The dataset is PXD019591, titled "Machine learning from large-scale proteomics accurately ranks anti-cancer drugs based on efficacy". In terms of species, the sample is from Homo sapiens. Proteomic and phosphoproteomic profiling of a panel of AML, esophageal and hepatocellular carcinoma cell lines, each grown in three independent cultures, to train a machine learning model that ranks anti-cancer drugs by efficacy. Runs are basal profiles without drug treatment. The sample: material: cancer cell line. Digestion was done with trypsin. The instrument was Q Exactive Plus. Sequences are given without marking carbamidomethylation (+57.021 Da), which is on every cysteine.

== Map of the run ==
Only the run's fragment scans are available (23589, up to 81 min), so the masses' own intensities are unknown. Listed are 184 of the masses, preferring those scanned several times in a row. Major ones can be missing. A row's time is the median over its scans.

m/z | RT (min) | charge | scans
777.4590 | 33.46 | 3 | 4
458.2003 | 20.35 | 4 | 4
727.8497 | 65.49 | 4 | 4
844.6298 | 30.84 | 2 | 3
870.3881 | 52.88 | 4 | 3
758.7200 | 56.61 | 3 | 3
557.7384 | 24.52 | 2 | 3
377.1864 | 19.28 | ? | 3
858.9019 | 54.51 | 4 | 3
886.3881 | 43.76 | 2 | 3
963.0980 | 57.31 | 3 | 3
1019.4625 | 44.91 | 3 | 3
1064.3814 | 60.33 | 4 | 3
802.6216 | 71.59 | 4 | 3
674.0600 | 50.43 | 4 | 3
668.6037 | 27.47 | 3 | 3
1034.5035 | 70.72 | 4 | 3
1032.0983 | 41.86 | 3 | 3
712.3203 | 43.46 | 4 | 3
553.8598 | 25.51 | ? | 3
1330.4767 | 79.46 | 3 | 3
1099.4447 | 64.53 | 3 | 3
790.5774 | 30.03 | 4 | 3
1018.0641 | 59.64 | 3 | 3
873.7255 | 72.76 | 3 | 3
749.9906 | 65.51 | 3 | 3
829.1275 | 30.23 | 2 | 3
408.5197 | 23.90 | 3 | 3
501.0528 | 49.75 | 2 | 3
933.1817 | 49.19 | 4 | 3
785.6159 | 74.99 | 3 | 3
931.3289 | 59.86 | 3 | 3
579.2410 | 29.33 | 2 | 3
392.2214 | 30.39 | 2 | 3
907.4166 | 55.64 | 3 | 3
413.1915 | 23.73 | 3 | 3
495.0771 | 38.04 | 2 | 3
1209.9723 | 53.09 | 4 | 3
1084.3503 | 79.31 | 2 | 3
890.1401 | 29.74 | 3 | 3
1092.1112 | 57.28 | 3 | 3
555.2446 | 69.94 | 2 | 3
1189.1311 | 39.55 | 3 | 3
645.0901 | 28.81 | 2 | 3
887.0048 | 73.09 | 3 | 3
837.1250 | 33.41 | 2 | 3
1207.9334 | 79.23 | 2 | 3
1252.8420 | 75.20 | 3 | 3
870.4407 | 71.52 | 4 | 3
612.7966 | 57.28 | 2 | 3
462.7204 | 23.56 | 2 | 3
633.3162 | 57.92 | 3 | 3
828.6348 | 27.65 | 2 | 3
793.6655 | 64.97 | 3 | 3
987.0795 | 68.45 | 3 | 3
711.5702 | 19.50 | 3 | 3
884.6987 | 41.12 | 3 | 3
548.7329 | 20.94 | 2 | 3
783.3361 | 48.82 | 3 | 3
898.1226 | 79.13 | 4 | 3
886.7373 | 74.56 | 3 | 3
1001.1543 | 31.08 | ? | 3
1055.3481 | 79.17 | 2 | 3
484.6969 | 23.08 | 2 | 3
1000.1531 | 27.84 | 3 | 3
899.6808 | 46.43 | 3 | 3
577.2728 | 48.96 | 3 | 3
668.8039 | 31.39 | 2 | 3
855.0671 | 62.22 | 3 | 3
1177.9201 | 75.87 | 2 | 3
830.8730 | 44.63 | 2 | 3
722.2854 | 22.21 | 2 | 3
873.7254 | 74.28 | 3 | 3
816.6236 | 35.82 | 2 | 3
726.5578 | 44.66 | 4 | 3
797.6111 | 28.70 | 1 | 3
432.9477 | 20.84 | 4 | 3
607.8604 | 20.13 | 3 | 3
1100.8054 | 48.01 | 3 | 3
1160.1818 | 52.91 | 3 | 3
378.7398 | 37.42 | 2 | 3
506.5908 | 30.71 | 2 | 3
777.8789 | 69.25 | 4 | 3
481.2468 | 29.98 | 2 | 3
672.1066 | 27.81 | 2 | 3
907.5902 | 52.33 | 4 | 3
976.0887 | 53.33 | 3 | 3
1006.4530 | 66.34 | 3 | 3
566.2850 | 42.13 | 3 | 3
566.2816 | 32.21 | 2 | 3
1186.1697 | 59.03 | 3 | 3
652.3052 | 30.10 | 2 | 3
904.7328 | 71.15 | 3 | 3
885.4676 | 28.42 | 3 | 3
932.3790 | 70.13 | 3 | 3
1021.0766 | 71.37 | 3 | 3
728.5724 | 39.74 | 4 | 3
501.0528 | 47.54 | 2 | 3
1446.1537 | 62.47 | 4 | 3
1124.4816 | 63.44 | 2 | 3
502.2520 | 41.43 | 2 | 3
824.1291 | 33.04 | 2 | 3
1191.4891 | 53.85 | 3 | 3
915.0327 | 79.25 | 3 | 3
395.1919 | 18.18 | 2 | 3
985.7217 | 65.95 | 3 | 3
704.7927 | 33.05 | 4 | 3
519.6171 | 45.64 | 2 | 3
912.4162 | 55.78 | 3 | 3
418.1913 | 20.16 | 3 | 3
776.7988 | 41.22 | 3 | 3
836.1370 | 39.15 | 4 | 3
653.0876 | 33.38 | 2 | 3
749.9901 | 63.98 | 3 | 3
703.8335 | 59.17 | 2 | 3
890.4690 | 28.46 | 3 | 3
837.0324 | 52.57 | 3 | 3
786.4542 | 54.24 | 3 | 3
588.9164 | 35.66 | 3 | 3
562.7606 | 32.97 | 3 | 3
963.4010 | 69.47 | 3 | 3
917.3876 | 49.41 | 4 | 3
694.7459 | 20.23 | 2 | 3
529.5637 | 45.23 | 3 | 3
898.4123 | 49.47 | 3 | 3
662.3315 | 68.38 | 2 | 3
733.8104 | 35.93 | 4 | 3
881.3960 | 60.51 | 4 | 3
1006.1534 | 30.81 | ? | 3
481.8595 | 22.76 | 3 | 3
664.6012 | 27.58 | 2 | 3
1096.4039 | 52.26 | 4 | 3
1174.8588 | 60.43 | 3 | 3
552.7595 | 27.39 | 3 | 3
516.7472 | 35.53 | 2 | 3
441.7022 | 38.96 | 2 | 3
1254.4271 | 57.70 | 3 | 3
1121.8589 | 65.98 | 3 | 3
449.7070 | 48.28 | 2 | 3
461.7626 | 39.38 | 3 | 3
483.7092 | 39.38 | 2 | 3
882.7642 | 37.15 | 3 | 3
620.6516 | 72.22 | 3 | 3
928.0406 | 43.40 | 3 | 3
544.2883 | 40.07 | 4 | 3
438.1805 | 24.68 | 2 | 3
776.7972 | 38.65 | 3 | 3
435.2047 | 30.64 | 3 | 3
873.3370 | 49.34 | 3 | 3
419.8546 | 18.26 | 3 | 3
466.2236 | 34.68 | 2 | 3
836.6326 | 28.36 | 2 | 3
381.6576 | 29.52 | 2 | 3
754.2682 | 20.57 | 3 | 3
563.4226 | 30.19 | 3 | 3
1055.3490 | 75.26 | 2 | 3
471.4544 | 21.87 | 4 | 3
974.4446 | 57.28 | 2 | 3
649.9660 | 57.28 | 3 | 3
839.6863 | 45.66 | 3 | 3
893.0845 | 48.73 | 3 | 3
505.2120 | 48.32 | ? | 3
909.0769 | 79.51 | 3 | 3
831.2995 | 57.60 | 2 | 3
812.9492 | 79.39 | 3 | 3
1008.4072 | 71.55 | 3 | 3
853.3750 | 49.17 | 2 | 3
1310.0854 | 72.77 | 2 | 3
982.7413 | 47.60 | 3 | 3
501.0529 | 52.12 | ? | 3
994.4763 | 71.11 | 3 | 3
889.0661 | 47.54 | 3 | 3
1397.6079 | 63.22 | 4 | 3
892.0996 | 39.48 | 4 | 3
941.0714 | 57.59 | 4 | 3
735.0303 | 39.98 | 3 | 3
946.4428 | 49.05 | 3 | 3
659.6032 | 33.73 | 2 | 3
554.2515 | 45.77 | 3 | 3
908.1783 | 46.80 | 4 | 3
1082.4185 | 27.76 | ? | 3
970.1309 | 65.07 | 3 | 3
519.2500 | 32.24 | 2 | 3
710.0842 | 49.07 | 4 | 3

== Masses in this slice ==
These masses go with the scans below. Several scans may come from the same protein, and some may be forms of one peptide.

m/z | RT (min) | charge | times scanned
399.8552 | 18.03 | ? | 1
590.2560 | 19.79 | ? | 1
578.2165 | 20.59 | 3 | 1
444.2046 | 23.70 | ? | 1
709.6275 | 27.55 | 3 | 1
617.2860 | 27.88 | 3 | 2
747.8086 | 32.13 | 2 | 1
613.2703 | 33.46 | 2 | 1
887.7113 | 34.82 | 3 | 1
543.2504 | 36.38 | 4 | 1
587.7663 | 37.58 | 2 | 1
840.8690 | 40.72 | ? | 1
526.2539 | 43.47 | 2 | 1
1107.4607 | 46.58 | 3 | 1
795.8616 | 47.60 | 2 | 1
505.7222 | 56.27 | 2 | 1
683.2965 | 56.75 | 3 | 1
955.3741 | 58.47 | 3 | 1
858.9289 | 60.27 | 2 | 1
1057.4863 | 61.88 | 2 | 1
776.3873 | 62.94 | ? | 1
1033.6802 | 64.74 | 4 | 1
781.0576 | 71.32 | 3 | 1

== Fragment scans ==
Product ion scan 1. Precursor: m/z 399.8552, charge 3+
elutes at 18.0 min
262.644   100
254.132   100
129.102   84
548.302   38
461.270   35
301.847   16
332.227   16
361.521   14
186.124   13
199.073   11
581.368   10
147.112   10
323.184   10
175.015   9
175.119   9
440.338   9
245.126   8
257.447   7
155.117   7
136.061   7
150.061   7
Peptide candidates:
- KAEGS[+79.9663]PSEGKK: 95%
Protein: Ribosome-binding protein 1 (RRBP1, Q9P2E9)
Peak identities: y1-H2O (129.102) | y1 (147.112) | y6++ (323.184) | y3 (332.227) | y4 (461.270) | y5 (548.302)

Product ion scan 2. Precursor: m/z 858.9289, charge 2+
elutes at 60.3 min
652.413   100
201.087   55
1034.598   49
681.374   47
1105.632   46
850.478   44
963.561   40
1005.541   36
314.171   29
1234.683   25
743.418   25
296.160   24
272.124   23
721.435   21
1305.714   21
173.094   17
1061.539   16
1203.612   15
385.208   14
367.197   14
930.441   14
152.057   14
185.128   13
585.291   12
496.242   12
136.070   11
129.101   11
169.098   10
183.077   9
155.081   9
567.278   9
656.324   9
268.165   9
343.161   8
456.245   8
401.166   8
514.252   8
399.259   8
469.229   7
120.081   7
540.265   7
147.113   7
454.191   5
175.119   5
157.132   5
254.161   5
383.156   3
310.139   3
Peptide candidates:
- EALAEAALES[+79.9663]PRPALV: 99%
Protein: Na(+)/H(+) exchange regulatory cofactor NHE-RF1 (NHERF1, O14745)
Peak identities: int AL-CO (157.132) | int PA (169.098) | a2 (173.094) | b2-H2O (183.077) | int AL (185.128) | b2 (201.087) | int PR (254.161) | int AEA (272.124) | b3-H2O (296.160) | b3 (314.171) | int AEAA (343.161) | b4-H2O (367.197) | b4 (385.208) | y4 (399.259) | b5-H2O (496.242) | b5 (514.252) | b6-H2O (567.278) | b6 (585.291) | y6 (652.413) | b7 (656.324) | y7-H3PO4 (721.435) | y8-H3PO4 (850.478) | y8-H2O (930.441) | y9-H3PO4 (963.561) | y10-H3PO4 (1034.598) | y9 (1061.539) | y11-H3PO4 (1105.632) | y11 (1203.612) | y12-H3PO4 (1234.683) | y13-H3PO4 (1305.714)

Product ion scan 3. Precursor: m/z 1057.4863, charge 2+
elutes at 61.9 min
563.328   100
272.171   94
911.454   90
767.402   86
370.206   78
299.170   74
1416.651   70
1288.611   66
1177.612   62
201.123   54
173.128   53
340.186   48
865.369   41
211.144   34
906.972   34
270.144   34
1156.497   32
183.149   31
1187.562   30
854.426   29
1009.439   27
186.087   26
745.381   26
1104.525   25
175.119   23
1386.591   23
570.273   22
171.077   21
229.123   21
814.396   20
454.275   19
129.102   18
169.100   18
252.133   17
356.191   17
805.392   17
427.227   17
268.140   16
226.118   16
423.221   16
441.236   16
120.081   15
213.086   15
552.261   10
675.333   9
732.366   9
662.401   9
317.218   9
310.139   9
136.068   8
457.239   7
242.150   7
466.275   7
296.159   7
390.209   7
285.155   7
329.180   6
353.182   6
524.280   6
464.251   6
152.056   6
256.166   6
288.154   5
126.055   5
Peptide candidates:
- SLSTPLETEFGSPSELS[+79.9663]PR: 99%
Protein: Telomerase Cajal body protein 1 (WRAP53, Q9BUR4)
Peak identities: immonium F (120.081) | a2 (173.128) | y1 (175.119) | int PL-CO (183.149) | b2 (201.123) | int PL (211.144) | b3-H2O (270.144) | y2 (272.171) | b3 (288.154) | int PLE (340.186) | int TPLE (441.236) | y4-H3PO4 (454.275) | int PLETE (570.273) | y7-H3PO4 (767.402) | y15-H3PO4++ (814.396) | y8-H3PO4 (854.426) | y7 (865.369) | y9-H3PO4 (911.454) | y9 (1009.439) | y10 (1156.497) | y11-H3PO4 (1187.562) | y12-H3PO4 (1288.611) | y12 (1386.591)

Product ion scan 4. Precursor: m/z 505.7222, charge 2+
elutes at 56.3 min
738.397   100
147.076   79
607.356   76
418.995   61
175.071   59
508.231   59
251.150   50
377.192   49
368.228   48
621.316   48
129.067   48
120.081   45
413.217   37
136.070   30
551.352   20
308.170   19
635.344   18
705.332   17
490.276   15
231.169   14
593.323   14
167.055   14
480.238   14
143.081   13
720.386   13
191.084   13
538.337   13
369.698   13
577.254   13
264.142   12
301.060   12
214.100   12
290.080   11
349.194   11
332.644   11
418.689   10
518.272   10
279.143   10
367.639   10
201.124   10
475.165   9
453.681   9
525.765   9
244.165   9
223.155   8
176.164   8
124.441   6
Peptide candidates:
- SSMS[+79.9663]GLHLV: 99%
Protein: Acetyl-CoA carboxylase 1 (ACACA, Q13085)
Peak identities: a2 (147.076) | b2 (175.071) | y2 (231.169) | int GLH (308.170) | y3 (368.228) | y7-H3PO4++ (369.698) | y8-H3PO4++ (413.217) | y7++ (418.689) | y5 (538.337) | y6-H3PO4 (607.356) | y6 (705.332) | y7-H3PO4 (738.397)

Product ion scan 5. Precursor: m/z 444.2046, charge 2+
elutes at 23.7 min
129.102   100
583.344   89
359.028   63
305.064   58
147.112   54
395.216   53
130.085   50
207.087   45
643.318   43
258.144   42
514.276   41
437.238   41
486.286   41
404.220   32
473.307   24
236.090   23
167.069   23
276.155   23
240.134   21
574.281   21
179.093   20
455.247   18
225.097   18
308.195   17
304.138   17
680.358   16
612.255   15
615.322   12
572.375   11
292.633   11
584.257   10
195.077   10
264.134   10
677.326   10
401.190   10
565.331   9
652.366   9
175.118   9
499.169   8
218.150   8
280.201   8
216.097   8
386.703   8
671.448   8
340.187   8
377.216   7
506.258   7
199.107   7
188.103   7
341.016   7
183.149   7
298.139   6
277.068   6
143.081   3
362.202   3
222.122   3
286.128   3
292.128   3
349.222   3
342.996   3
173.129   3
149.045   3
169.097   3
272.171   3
Peptide candidates:
- HS[+79.9663]PPIEK: 99%
Protein: mRNA-decapping enzyme 1B (DCP1B, Q8IZD4)
Peak identities: y1-H2O (129.102) | y1-NH3 (130.085) | y1 (147.112) | b2-H3PO4 (207.087) | y2-H2O (258.144) | y2 (276.155) | a2 (277.068) | b3-H3PO4 (304.138) | b2 (305.064) | int PPI (308.195) | int PIE (340.187) | prec-H3PO4++ (395.216) | b4-H3PO4 (401.190) | int PPIE (437.238) | y4 (486.286) | b4 (499.169) | b5-H3PO4 (514.276) | y5-H2O (565.331) | y5 (583.344) | a5 (584.257) | b5 (612.255) | b6-H3PO4 (643.318) | y6-H3PO4 (652.366)

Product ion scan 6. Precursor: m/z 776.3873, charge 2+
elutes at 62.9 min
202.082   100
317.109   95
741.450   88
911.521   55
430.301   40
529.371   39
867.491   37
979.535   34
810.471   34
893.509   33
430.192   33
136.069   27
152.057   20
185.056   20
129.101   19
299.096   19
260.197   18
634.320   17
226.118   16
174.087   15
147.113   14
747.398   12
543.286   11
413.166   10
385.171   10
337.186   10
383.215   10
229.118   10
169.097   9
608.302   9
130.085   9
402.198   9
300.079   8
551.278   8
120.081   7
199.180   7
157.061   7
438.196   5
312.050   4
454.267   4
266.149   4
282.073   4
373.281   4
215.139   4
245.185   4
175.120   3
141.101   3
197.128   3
Peptide candidates:
- NSDLLTS[+79.9663]PDVGLLK: 98%
Protein: Transcription factor Jun (JUN, P05412)
Peak identities: y1-H2O (129.101) | y1-NH3 (130.085) | y1 (147.113) | a2 (174.087) | b2-NH3 (185.056) | int LT-H2O (197.128) | b2 (202.082) | int LT (215.139) | int DL (229.118) | y2 (260.197) | b3-H2O (299.096) | b3-NH3 (300.079) | b3 (317.109) | y3 (373.281) | a4 (402.198) | b4-NH3 (413.166) | b4 (430.192) | y4 (430.301) | y5 (529.371) | y7 (741.450) | y8-H3PO4 (810.471) | y9-H3PO4 (911.521)

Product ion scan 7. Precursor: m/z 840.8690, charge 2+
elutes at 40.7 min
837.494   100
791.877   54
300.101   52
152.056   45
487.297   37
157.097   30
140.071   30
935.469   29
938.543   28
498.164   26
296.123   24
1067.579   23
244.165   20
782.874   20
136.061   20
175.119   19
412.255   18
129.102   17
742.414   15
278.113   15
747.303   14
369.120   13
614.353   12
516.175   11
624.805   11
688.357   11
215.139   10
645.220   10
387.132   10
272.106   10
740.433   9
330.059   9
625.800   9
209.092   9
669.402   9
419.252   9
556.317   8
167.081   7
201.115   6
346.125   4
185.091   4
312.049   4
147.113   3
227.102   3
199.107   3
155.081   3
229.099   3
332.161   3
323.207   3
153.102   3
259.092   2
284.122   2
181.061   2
Peptide candidates:
- [+42.0106]-PCSEETPAIS[+79.9663]PSKR: 99%
Protein: Isoform 2 of Deoxyuridine 5'-triphosphate nucleotidohydrolase, mitochondrial (DUT, P33316-2)
Peak identities: b1 (140.071) | int PS-CO (157.097) | int PS-H2O (167.081) | y1 (175.119) | int PS (185.091) | int TP (199.107) | int EE (259.092) | a2 (272.106) | b2 (300.101) | int SEE (346.125) | b3-H2O (369.120) | b3 (387.132) | y8-H3PO4++ (419.252) | y4 (487.297) | b4-H2O (498.164) | b4 (516.175) | y5-H3PO4 (556.317) | b5 (645.220) | y6-H3PO4 (669.402) | prec-H3PO4++ (791.877) | y8-H3PO4 (837.494) | y8 (935.469) | y9-H3PO4 (938.543) | y10-H3PO4 (1067.579)

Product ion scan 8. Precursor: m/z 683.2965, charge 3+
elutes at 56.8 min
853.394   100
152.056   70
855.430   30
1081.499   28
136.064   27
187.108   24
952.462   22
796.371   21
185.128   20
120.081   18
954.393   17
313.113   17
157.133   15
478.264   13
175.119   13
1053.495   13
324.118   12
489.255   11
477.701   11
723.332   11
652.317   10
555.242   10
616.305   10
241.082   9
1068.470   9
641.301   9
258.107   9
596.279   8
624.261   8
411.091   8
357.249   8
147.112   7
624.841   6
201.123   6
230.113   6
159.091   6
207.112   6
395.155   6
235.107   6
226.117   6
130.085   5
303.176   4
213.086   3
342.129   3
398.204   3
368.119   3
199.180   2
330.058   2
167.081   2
Peptide candidates:
- S[+79.9663]QDLESVQEVGGSYWQR: 98%
Protein: HEAT repeat-containing protein 1 (HEATR1, Q9H583)
Peak identities: immonium W (159.091) | y1 (175.119) | y2 (303.176) | b3-H3PO4 (313.113) | b3 (411.091) | y3 (489.255) | b5-H3PO4 (555.242) | y10-H2O++ (596.279) | y4 (652.317) | y6 (796.371) | y7 (853.394) | y8 (952.462) | y9 (1081.499)

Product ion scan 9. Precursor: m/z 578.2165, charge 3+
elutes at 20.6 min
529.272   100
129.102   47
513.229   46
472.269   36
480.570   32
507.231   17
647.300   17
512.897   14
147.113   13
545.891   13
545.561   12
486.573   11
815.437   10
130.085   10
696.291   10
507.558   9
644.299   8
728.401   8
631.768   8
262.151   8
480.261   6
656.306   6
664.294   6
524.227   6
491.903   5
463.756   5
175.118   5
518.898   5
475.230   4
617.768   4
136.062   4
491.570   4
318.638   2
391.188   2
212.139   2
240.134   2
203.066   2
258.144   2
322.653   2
Peptide candidates:
- KM[+15.9949]S[+79.9663]QDS[+79.9663]VHHTSGDK: 90%
Protein: Src kinase-associated phosphoprotein 2 (SKAP2, O75563)
Peak identities: y1-H2O (129.102) | y1-NH3 (130.085) | y1 (147.113) | b2-CH4SO (212.139) | y6++ (322.653) | y9-H3PO4++ (475.230) | prec-H3PO4+++ (545.561) | prec-H3PO4+++ isotope (545.891) | y6 (644.299)

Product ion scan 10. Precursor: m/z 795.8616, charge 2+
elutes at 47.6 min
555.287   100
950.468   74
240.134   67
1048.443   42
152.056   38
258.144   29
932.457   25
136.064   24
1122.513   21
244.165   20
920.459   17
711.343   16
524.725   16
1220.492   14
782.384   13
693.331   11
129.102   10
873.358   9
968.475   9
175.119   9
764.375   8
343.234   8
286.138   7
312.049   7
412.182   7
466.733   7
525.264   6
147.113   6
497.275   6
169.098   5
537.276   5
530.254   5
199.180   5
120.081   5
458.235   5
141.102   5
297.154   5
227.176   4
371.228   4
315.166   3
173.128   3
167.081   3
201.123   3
Peptide candidates:
- GSLLGDPAASS[+79.9663]PPGER: 85%
- GSLLGDPAAS[+79.9663]SPPGER: 15%
Protein: RNA polymerase II elongation factor ELL (ELL, P55199)
Peak identities (first sequence): int PA-CO (141.102) | int PA (169.098) | int SL-CO (173.128) | y1 (175.119) | int LL-CO (199.180) | int SL (201.123) | int LL (227.176) | b3-H2O (240.134) | b3 (258.144) | int LGD (286.138) | a4 (343.234) | b4 (371.228) | y4 (458.235) | y10++ (524.725) | b6-H2O (525.264) | y5-H2O (537.276) | y5 (555.287) | y7-H3PO4 (711.343) | y8-H3PO4 (782.384) | y10-H3PO4 (950.468) | y10 (1048.443) | y12-H3PO4 (1122.513) | y12 (1220.492)

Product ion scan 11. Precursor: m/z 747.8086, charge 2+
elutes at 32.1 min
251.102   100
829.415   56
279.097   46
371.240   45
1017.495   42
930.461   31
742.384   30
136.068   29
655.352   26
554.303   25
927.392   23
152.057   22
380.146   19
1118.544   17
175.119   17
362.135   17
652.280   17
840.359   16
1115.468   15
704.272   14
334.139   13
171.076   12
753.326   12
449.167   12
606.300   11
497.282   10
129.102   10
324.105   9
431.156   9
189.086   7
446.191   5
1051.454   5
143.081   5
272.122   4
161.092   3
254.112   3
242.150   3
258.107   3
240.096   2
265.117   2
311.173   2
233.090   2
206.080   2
Peptide candidates:
- DYTSTSSTGGS[+79.9663]PVR: 99%
Protein: E3 ubiquitin-protein ligase RBBP6 (RBBP6, Q7Z6E9)
Peak identities: int TS-CO (161.092) | int TS-H2O (171.076) | y1 (175.119) | int TS (189.086) | a2 (251.102) | int YT (265.117) | b2 (279.097) | b3-H2O (362.135) | y3 (371.240) | b3 (380.146) | b4-H2O (449.167) | y5-H3PO4 (497.282) | y6-H3PO4 (554.303) | y6 (652.280) | y7-H3PO4 (655.352) | y8-H3PO4 (742.384) | y7 (753.326) | y9-H3PO4 (829.415) | y8 (840.359) | y9 (927.392) | y10-H3PO4 (930.461) | y11-H3PO4 (1017.495) | y11 (1115.468) | y12-H3PO4 (1118.544)

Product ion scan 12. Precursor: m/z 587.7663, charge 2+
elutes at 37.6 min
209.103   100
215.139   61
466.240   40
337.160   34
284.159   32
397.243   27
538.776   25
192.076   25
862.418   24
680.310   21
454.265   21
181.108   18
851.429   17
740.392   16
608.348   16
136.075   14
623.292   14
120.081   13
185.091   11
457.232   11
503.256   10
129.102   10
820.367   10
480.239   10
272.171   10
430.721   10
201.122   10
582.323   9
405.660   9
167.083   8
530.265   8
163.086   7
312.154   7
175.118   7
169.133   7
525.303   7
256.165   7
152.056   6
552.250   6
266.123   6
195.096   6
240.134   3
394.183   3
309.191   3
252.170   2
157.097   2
Peptide candidates:
- AHQGTGAGIS[+79.9663]PV: 99%
Protein: mRNA-decapping enzyme 1B (DCP1B, Q8IZD4)
Peak identities: a2 (181.108) | b2 (209.103) | y2 (215.139) | int HQ (266.123) | y3-H3PO4 (284.159) | b3 (337.160) | b4 (394.183) | y4-H3PO4 (397.243) | y5-H3PO4 (454.265) | b11-H3PO4++ (480.239) | y11-H3PO4++ (503.256) | y6-H3PO4 (525.303) | prec-H3PO4++ (538.776) | b6 (552.250) | y7-H3PO4 (582.323) | b7 (623.292) | b8 (680.310) | y9-H3PO4 (740.392) | y9-H2O (820.367) | b10-H3PO4 (862.418)

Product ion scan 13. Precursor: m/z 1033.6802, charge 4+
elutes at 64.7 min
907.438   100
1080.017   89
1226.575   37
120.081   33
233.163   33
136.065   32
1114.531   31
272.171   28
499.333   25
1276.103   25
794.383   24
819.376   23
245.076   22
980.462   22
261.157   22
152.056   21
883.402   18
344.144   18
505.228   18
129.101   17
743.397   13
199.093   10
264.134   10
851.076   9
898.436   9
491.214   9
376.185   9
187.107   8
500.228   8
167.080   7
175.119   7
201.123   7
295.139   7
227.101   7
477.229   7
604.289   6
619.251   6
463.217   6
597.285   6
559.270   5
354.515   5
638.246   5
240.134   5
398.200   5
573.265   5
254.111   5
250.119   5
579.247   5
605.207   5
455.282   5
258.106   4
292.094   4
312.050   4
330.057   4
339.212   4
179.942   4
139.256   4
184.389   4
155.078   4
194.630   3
Peptide candidates:
- IFDEVM[+15.9949]GCFSDS[+79.9663]PPQS[+79.9663]PTFPEAGHTSLYDEDKVPR: 70%
- IFDEVM[+15.9949]GCFS[+79.9663]DSPPQS[+79.9663]PTFPEAGHTSLYDEDKVPR: 15%
- something unlisted: 15%
Protein: Acetyl-CoA carboxylase 1 (ACACA, Q13085)
Peak identities (first sequence): immonium F (120.081) | y1 (175.119) | int SL (201.123) | int PE (227.101) | a2 (233.163) | int DE (245.076) | int EAG (258.106) | b2 (261.157) | y2 (272.171) | int DEV (344.144) | b3 (376.185) | a4 (477.229) | int FDEV (491.214) | y4 (499.333) | b4 (505.228) | y9-NH3++ (559.270) | b5 (604.289) | y6 (743.397) | y14++ (794.383) | y23+++ (883.402) | y16-H2O++ (898.436) | y16++ (907.438) | y19++ (1080.017) | y20-H3PO4++ (1114.531)

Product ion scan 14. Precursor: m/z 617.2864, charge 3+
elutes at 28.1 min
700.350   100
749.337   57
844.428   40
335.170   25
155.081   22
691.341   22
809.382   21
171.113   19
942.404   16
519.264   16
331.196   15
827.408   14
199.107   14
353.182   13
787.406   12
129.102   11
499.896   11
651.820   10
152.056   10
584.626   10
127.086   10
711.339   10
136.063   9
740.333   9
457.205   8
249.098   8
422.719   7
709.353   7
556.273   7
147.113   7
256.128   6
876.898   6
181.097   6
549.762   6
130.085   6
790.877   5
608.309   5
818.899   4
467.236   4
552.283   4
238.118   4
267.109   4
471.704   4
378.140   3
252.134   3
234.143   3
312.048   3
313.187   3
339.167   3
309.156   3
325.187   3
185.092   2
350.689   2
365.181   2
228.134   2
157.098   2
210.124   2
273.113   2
Peptide candidates:
- PGPTPSGTNVGSSGRS[+79.9663]PSK: 80%
- PGPTPSGTNVGSS[+79.9663]GRSPSK: 15%
Protein: Protein transport protein Sec61 subunit beta (SEC61B, P60468)
Peak identities (first sequence): a2 (127.086) | y1-H2O (129.102) | y1-NH3 (130.085) | y1 (147.113) | b2 (155.081) | y3-H2O++ (157.098) | int PT-CO (171.113) | int PT-H2O (181.097) | int PS (185.092) | int PT (199.107) | y2 (234.143) | int GPT-H2O (238.118) | b3 (252.134) | int GPT (256.128) | y3-H2O (313.187) | a4 (325.187) | y3 (331.196) | b4-H2O (335.170) | y7-H3PO4++ (350.689) | b4 (353.182) | y9-H3PO4++ (422.719) | int PSGTN (457.205) | y9++ (471.704) | int PSGTNV (556.273) | prec-H3PO4+++ (584.626) | y13-H3PO4++ (608.309) | y14-H3PO4++ (651.820) | y15-H3PO4++ (700.350) | b16-H3PO4++ (711.339) | y15-H2O++ (740.333) | y15++ (749.337) | y8-H3PO4 (787.406) | b9 (809.382) | y9-H3PO4 (844.428) | y18++ (876.898) | y9 (942.404)

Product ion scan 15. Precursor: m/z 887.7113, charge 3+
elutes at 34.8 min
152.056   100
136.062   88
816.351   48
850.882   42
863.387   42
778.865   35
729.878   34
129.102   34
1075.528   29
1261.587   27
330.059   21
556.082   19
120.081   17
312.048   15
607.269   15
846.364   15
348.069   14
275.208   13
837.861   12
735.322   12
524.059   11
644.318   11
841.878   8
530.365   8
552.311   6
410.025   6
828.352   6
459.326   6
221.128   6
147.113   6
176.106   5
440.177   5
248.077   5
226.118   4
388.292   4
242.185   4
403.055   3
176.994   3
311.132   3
Peptide candidates:
- FTDKDQQPS[+79.9663]GSEGEDDDAEAALKK: 50%
- FTDKDQQPSGS[+79.9663]EGEDDDAEAALKK: 40%
Protein: THUMP domain-containing protein 1 (THUMPD1, Q9NXG2)
Peak identities (first sequence): immonium F (120.081) | y1-H2O (129.102) | y1 (147.113) | a2 (221.128) | y2 (275.208) | y3 (388.292) | y4 (459.326) | y5 (530.365) | b5 (607.269) | b6 (735.322) | b7-NH3 (846.364) | y17-H3PO4++ (850.882) | b7 (863.387) | y10 (1075.528) | y12 (1261.587)

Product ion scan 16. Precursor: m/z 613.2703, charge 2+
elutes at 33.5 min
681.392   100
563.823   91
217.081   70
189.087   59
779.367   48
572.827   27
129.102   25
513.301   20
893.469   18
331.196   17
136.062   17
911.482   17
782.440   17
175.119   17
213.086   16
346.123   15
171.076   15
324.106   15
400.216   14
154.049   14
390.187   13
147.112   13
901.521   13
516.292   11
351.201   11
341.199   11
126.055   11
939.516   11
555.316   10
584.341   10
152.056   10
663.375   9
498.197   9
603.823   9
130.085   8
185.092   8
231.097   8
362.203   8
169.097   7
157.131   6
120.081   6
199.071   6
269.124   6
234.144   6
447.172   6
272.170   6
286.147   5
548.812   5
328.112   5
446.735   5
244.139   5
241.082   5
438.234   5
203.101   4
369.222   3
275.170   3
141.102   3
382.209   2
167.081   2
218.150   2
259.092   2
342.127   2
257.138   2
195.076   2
Peptide candidates:
- SEETPAIS[+79.9663]PSK: 99%
Protein: Isoform 2 of Deoxyuridine 5'-triphosphate nucleotidohydrolase, mitochondrial (DUT, P33316-2)
Peak identities: y1-H2O (129.102) | y1-NH3 (130.085) | int PA-CO (141.102) | y1 (147.112) | int PS-H2O (167.081) | int PA (169.097) | int PS (185.092) | a2 (189.087) | b2-H2O (199.071) | int ET-CO (203.101) | int ET-H2O (213.086) | b2 (217.081) | int ET (231.097) | y2 (234.144) | int EE-H2O (241.082) | int EE (259.092) | b3-H2O (328.112) | y3 (331.196) | y7-H3PO4++ (341.199) | b3 (346.123) | y7++ (390.187) | y4-H3PO4 (400.216) | b4 (447.172) | y4 (498.197) | y5-H3PO4 (513.301) | y6-H3PO4 (584.341) | y7-H3PO4 (681.392) | y7 (779.367) | y8-H3PO4 (782.440) | y9-H3PO4 (911.482)

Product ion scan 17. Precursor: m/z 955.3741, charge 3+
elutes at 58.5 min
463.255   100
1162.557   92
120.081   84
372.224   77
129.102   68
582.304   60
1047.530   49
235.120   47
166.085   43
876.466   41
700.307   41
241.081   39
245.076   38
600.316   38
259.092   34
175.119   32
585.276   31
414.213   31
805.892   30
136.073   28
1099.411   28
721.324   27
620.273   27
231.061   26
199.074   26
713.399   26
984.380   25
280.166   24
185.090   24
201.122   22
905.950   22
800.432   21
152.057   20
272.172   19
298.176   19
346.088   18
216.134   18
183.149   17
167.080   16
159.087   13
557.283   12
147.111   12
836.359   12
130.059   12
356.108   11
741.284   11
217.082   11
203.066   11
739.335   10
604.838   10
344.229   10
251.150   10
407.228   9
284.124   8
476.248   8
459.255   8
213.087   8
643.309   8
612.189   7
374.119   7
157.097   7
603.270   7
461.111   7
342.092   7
Peptide candidates:
- KSGVSS[+79.9663]DNEDDDDEEDGNYLHPSLF: 75%
- KSGVS[+79.9663]SDNEDDDDEEDGNYLHPSLF: 20%
Protein: Splicing factor, suppressor of white-apricot homolog (SFSWAP, Q12872)
Peak identities (first sequence): immonium F (120.081) | int GV-CO (129.102) | immonium Y (136.073) | int GV (157.097) | y1 (166.085) | int SL (201.122) | int DD-CO (203.066) | b2 (216.134) | int ED-CO (217.082) | int DD (231.061) | int HP (235.120) | int EE-H2O (241.081) | int ED (245.076) | int LH (251.150) | int EE (259.092) | int PSL-H2O (280.166) | int PSL (298.176) | a4 (344.229) | int DDD (346.088) | int DEE-H2O (356.108) | b4 (372.224) | int DEE (374.119) | int YLH (414.213) | b5 (459.255) | y4 (463.255) | y5-H2O (582.304) | y5 (600.316) | b7-H3PO4 (643.309) | y6 (713.399) | b7 (741.284) | y7 (876.466) | b9 (984.380) | y9 (1047.530) | b10 (1099.411) | y10 (1162.557)

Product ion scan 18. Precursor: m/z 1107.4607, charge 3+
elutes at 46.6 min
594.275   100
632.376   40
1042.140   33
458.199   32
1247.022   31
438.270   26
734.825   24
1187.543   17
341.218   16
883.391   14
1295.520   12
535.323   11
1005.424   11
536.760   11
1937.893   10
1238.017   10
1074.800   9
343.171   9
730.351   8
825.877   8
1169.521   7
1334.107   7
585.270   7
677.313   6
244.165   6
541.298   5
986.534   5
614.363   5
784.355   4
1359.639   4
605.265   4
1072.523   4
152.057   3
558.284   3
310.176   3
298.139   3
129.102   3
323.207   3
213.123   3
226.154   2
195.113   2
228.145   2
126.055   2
Peptide candidates:
- RADDFPVRDDPS[+79.9663]DVT[+79.9663]DEDEGPAEPPPPPK: 99%
Protein: Rab-like protein 6 (RABL6, Q3YEC7)
Peak identities: y1-H2O (129.102) | int PP (195.113) | y2-H2O (226.154) | b2 (228.145) | y2 (244.165) | int PAE (298.139) | y3-H2O (323.207) | y3 (341.218) | b3 (343.171) | y4 (438.270) | b4 (458.199) | y5 (535.323) | b9++ (536.760) | y11++ (558.284) | b10-H2O++ (585.270) | b10++ (594.275) | b5 (605.265) | y6 (632.376) | b12-H3PO4++ (677.313) | b13-H3PO4++ (734.825) | b7-NH3 (784.355) | y10 (986.534) | b9 (1072.523) | prec-H3PO4+++ (1074.800) | b10-H2O (1169.521) | b10 (1187.543) | y13 (1359.639)

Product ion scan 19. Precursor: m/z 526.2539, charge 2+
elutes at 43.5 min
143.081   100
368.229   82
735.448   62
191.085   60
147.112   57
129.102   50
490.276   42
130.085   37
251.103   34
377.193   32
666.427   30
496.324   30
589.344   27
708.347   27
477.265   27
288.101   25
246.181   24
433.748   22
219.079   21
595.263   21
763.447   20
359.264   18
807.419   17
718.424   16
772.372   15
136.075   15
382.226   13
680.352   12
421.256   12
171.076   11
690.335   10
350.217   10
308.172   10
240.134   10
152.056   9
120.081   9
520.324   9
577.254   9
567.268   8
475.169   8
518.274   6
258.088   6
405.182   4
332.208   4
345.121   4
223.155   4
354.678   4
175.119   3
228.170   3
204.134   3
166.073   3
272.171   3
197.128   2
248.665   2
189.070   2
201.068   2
Peptide candidates:
- SMS[+79.9663]GLHLVK: 99%
Protein: Acetyl-CoA carboxylase 1 (ACACA, Q13085) (or a close relative)
Peak identities: y1-H2O (129.102) | y1-NH3 (130.085) | y1 (147.112) | a2 (191.085) | b2-H2O (201.068) | b2 (219.079) | y2-H2O (228.170) | y2 (246.181) | y4++ (248.665) | b3-H3PO4 (288.101) | int GLH (308.172) | b4-H3PO4 (345.121) | int HLV (350.217) | b7-H3PO4++ (354.678) | y3 (359.264) | y7-H3PO4++ (368.229) | int GLHL (421.256) | y8-H3PO4++ (433.748) | int S[+79.9663]GLH (475.169) | prec-H3PO4++ (477.265) | y4 (496.324) | b6-H3PO4 (595.263) | y6 (666.427) | b7-H3PO4 (708.347) | y7-H3PO4 (735.448) | b8-H3PO4 (807.419)

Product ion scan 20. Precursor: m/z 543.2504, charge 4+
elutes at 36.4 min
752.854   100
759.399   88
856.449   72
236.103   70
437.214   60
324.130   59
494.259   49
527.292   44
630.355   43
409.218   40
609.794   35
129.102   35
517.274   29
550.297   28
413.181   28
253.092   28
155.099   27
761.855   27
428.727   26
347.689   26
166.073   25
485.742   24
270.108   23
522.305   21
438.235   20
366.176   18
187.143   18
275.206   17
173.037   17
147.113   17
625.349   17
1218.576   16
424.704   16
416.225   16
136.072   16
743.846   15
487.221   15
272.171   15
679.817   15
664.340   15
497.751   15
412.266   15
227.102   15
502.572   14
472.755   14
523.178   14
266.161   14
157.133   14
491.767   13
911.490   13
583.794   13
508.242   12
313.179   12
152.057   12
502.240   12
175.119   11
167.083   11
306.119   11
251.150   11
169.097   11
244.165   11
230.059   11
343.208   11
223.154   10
Peptide candidates:
- LADHIPGDSS[+79.9663]DAEEQLHKK: 75%
- LADHIPGDS[+79.9663]SDAEEQLHKK: 10%
Protein: KAT8 regulatory NSL complex subunit 1 (KANSL1, Q7Z3B3)
Peak identities (first sequence): y1-H2O (129.102) | y1 (147.113) | a2 (157.133) | y2 (275.206) | a4 (409.218) | y3 (412.266) | b4 (437.214) | y8++ (491.767) | a5 (522.305) | b5 (550.297) | y10-H3PO4++ (583.794) | y14-H3PO4++ (761.855) | y7 (911.490)

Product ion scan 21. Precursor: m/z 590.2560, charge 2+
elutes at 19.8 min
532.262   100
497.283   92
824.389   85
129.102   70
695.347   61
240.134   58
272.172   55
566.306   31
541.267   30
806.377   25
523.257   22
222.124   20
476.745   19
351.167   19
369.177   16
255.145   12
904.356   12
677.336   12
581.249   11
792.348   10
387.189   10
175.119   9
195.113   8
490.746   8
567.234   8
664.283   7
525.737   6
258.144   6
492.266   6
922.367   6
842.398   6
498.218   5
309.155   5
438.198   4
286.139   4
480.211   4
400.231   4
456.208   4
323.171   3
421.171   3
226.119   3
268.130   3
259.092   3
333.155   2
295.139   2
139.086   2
Peptide candidates:
- EKEES[+79.9663]PQPR: 99%
Protein: Protein CUSTOS (CUSTOS, Q96C57)
Peak identities: y1 (175.119) | int PQ (226.119) | b2-H2O (240.134) | y2-NH3 (255.145) | b2 (258.144) | int EE (259.092) | y2 (272.172) | int PQP (323.171) | b3-H2O (369.177) | b3 (387.189) | y3 (400.231) | y8-H3PO4++ (476.745) | y4 (497.283) | b4-H2O (498.218) | y8++ (525.737) | prec-H3PO4++ (541.267) | y5-H3PO4 (566.306) | prec-H2O++ (581.249) | y5 (664.283) | y6-H3PO4 (695.347) | y7-H3PO4 (824.389) | y7-H2O (904.356) | y7 (922.367)

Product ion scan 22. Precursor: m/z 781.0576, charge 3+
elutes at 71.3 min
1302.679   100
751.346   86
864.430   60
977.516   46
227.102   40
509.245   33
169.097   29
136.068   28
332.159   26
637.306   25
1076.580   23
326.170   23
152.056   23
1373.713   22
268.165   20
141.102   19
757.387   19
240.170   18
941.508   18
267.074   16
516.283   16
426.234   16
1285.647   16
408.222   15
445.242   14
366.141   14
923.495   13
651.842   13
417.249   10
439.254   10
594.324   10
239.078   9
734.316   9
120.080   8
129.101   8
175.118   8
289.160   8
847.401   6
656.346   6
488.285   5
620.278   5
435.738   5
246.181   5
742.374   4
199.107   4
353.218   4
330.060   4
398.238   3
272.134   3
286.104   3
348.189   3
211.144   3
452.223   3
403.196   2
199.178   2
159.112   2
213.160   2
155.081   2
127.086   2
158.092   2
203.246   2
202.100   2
Peptide candidates:
- S[+79.9663]VVGTPAYLAPEVLLNQGYNR: 98%
Protein: Serine/threonine-protein kinase D2 (PRKD2, Q9BZL6)
Peak identities: y1-NH3 (158.092) | b2-H3PO4 (169.097) | y1 (175.118) | int TP (199.107) | int VL (213.160) | int PE (227.102) | a2 (239.078) | b2 (267.074) | b3-H3PO4 (268.165) | y2-NH3 (272.134) | y2 (289.160) | int PEV (326.170) | int PAY (332.159) | int AYL (348.189) | b3 (366.141) | b5-H3PO4 (426.234) | int PEVL (439.254) | int PAYL (445.242) | y3 (452.223) | y4 (509.245) | int PAYLA (516.283) | b7-H3PO4 (594.324) | y5-NH3 (620.278) | y5 (637.306) | y11++ (651.842) | y6-NH3 (734.316) | y6 (751.346) | b8-H3PO4 (757.387) | y7-NH3 (847.401) | y7 (864.430) | b10-H3PO4 (941.508) | y8 (977.516) | y9 (1076.580) | y11-NH3 (1285.647) | y11 (1302.679) | y12 (1373.713)

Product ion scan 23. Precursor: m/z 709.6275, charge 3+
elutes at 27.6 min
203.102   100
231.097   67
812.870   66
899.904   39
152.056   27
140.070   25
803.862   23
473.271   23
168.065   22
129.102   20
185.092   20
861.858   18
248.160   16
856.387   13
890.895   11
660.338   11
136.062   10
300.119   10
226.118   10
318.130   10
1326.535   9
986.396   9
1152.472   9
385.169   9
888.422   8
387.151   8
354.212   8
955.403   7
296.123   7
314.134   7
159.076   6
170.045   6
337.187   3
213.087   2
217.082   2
Peptide candidates:
- TESSPSEASQHSMQS[+79.9663]PQKT: 80%
- TESSPSEASQHS[+79.9663]MQSPQKT: 5%
Protein: Sex comb on midleg-like protein 2 (SCML2, Q9UQR0)
Peak identities (first sequence): int AS (159.076) | int SP (185.092) | a2 (203.102) | b2-H2O (213.087) | int ES (217.082) | int PQ (226.118) | b2 (231.097) | y2 (248.160) | int PSE-H2O (296.123) | b3-H2O (300.119) | int PSE (314.134) | b3 (318.130) | int PQK (354.212) | int PSEA (385.169) | b4-H2O (387.151) | y4 (473.271) | y15-H3PO4++ (812.870) | y16-H3PO4++ (856.387) | y15++ (861.858) | y8-H3PO4 (888.422) | y17-H3PO4++ (899.904) | y8 (986.396)

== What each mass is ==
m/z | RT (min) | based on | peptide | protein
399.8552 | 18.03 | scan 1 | KAEGS[+79.9663]PSEGKK | RRBP1
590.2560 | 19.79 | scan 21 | EKEES[+79.9663]PQPR | CUSTOS
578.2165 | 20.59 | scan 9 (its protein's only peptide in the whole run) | KM[+15.9949]S[+79.9663]QDS[+79.9663]VHHTSGDK | SKAP2 (rests on one peptide)
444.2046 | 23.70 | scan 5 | HS[+79.9663]PPIEK | DCP1B
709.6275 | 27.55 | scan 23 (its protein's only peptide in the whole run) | TESSPSEASQHSMQS[+79.9663]PQKT (site uncertain) | SCML2 (rests on one peptide)
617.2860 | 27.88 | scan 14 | PGPTPSGTNVGSSGRS[+79.9663]PSK (site uncertain) | SEC61B
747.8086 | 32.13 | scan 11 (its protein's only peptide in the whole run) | DYTSTSSTGGS[+79.9663]PVR | RBBP6 (rests on one peptide)
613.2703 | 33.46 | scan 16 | SEETPAIS[+79.9663]PSK | DUT
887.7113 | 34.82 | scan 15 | FTDKDQQPS[+79.9663]GSEGEDDDAEAALKK (site uncertain) | THUMPD1
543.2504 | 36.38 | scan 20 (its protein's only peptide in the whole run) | LADHIPGDSS[+79.9663]DAEEQLHKK (site uncertain) | KANSL1 (rests on one peptide)
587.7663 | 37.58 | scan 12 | AHQGTGAGIS[+79.9663]PV | DCP1B
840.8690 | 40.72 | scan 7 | [+42.0106]-PCSEETPAIS[+79.9663]PSKR | DUT
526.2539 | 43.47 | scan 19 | SMS[+79.9663]GLHLVK | ACACA (or a close relative)
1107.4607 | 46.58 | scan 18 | RADDFPVRDDPS[+79.9663]DVT[+79.9663]DEDEGPAEPPPPPK | RABL6
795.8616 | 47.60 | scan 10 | GSLLGDPAASS[+79.9663]PPGER (site uncertain) | ELL
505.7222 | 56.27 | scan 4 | SSMS[+79.9663]GLHLV | ACACA
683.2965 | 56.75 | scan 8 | S[+79.9663]QDLESVQEVGGSYWQR | HEATR1
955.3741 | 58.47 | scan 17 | KSGVSS[+79.9663]DNEDDDDEEDGNYLHPSLF (site uncertain) | SFSWAP
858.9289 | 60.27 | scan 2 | EALAEAALES[+79.9663]PRPALV | NHERF1
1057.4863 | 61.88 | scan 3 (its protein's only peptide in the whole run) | SLSTPLETEFGSPSELS[+79.9663]PR | WRAP53 (rests on one peptide)
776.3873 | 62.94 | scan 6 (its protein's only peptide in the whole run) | NSDLLTS[+79.9663]PDVGLLK | JUN (rests on one peptide)
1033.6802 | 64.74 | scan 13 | IFDEVM[+15.9949]GCFSDS[+79.9663]PPQS[+79.9663]PTFPEAGHTSLYDEDKVPR (site uncertain) | ACACA
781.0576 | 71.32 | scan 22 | S[+79.9663]VVGTPAYLAPEVLLNQGYNR | PRKD2

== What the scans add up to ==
- Scans 4, 13 and 19: 3 peptides of Acetyl-CoA carboxylase 1 (ACACA, Q13085). These scans cover residues 77-86 and 1248-1282 of its 2346 residues. 1 of the peptides could also come from a close relative.
- Scans 5 and 12: 2 peptides of mRNA-decapping enzyme 1B (DCP1B, Q8IZD4). These scans cover residues 138-149 and 282-288 of its 617 residues.
- Scans 7 and 16: 2 peptides of Isoform 2 of Deoxyuridine 5'-triphosphate nucleotidohydrolase, mitochondrial (DUT, P33316-2). These scans cover residues 2-15 of its 164 residues.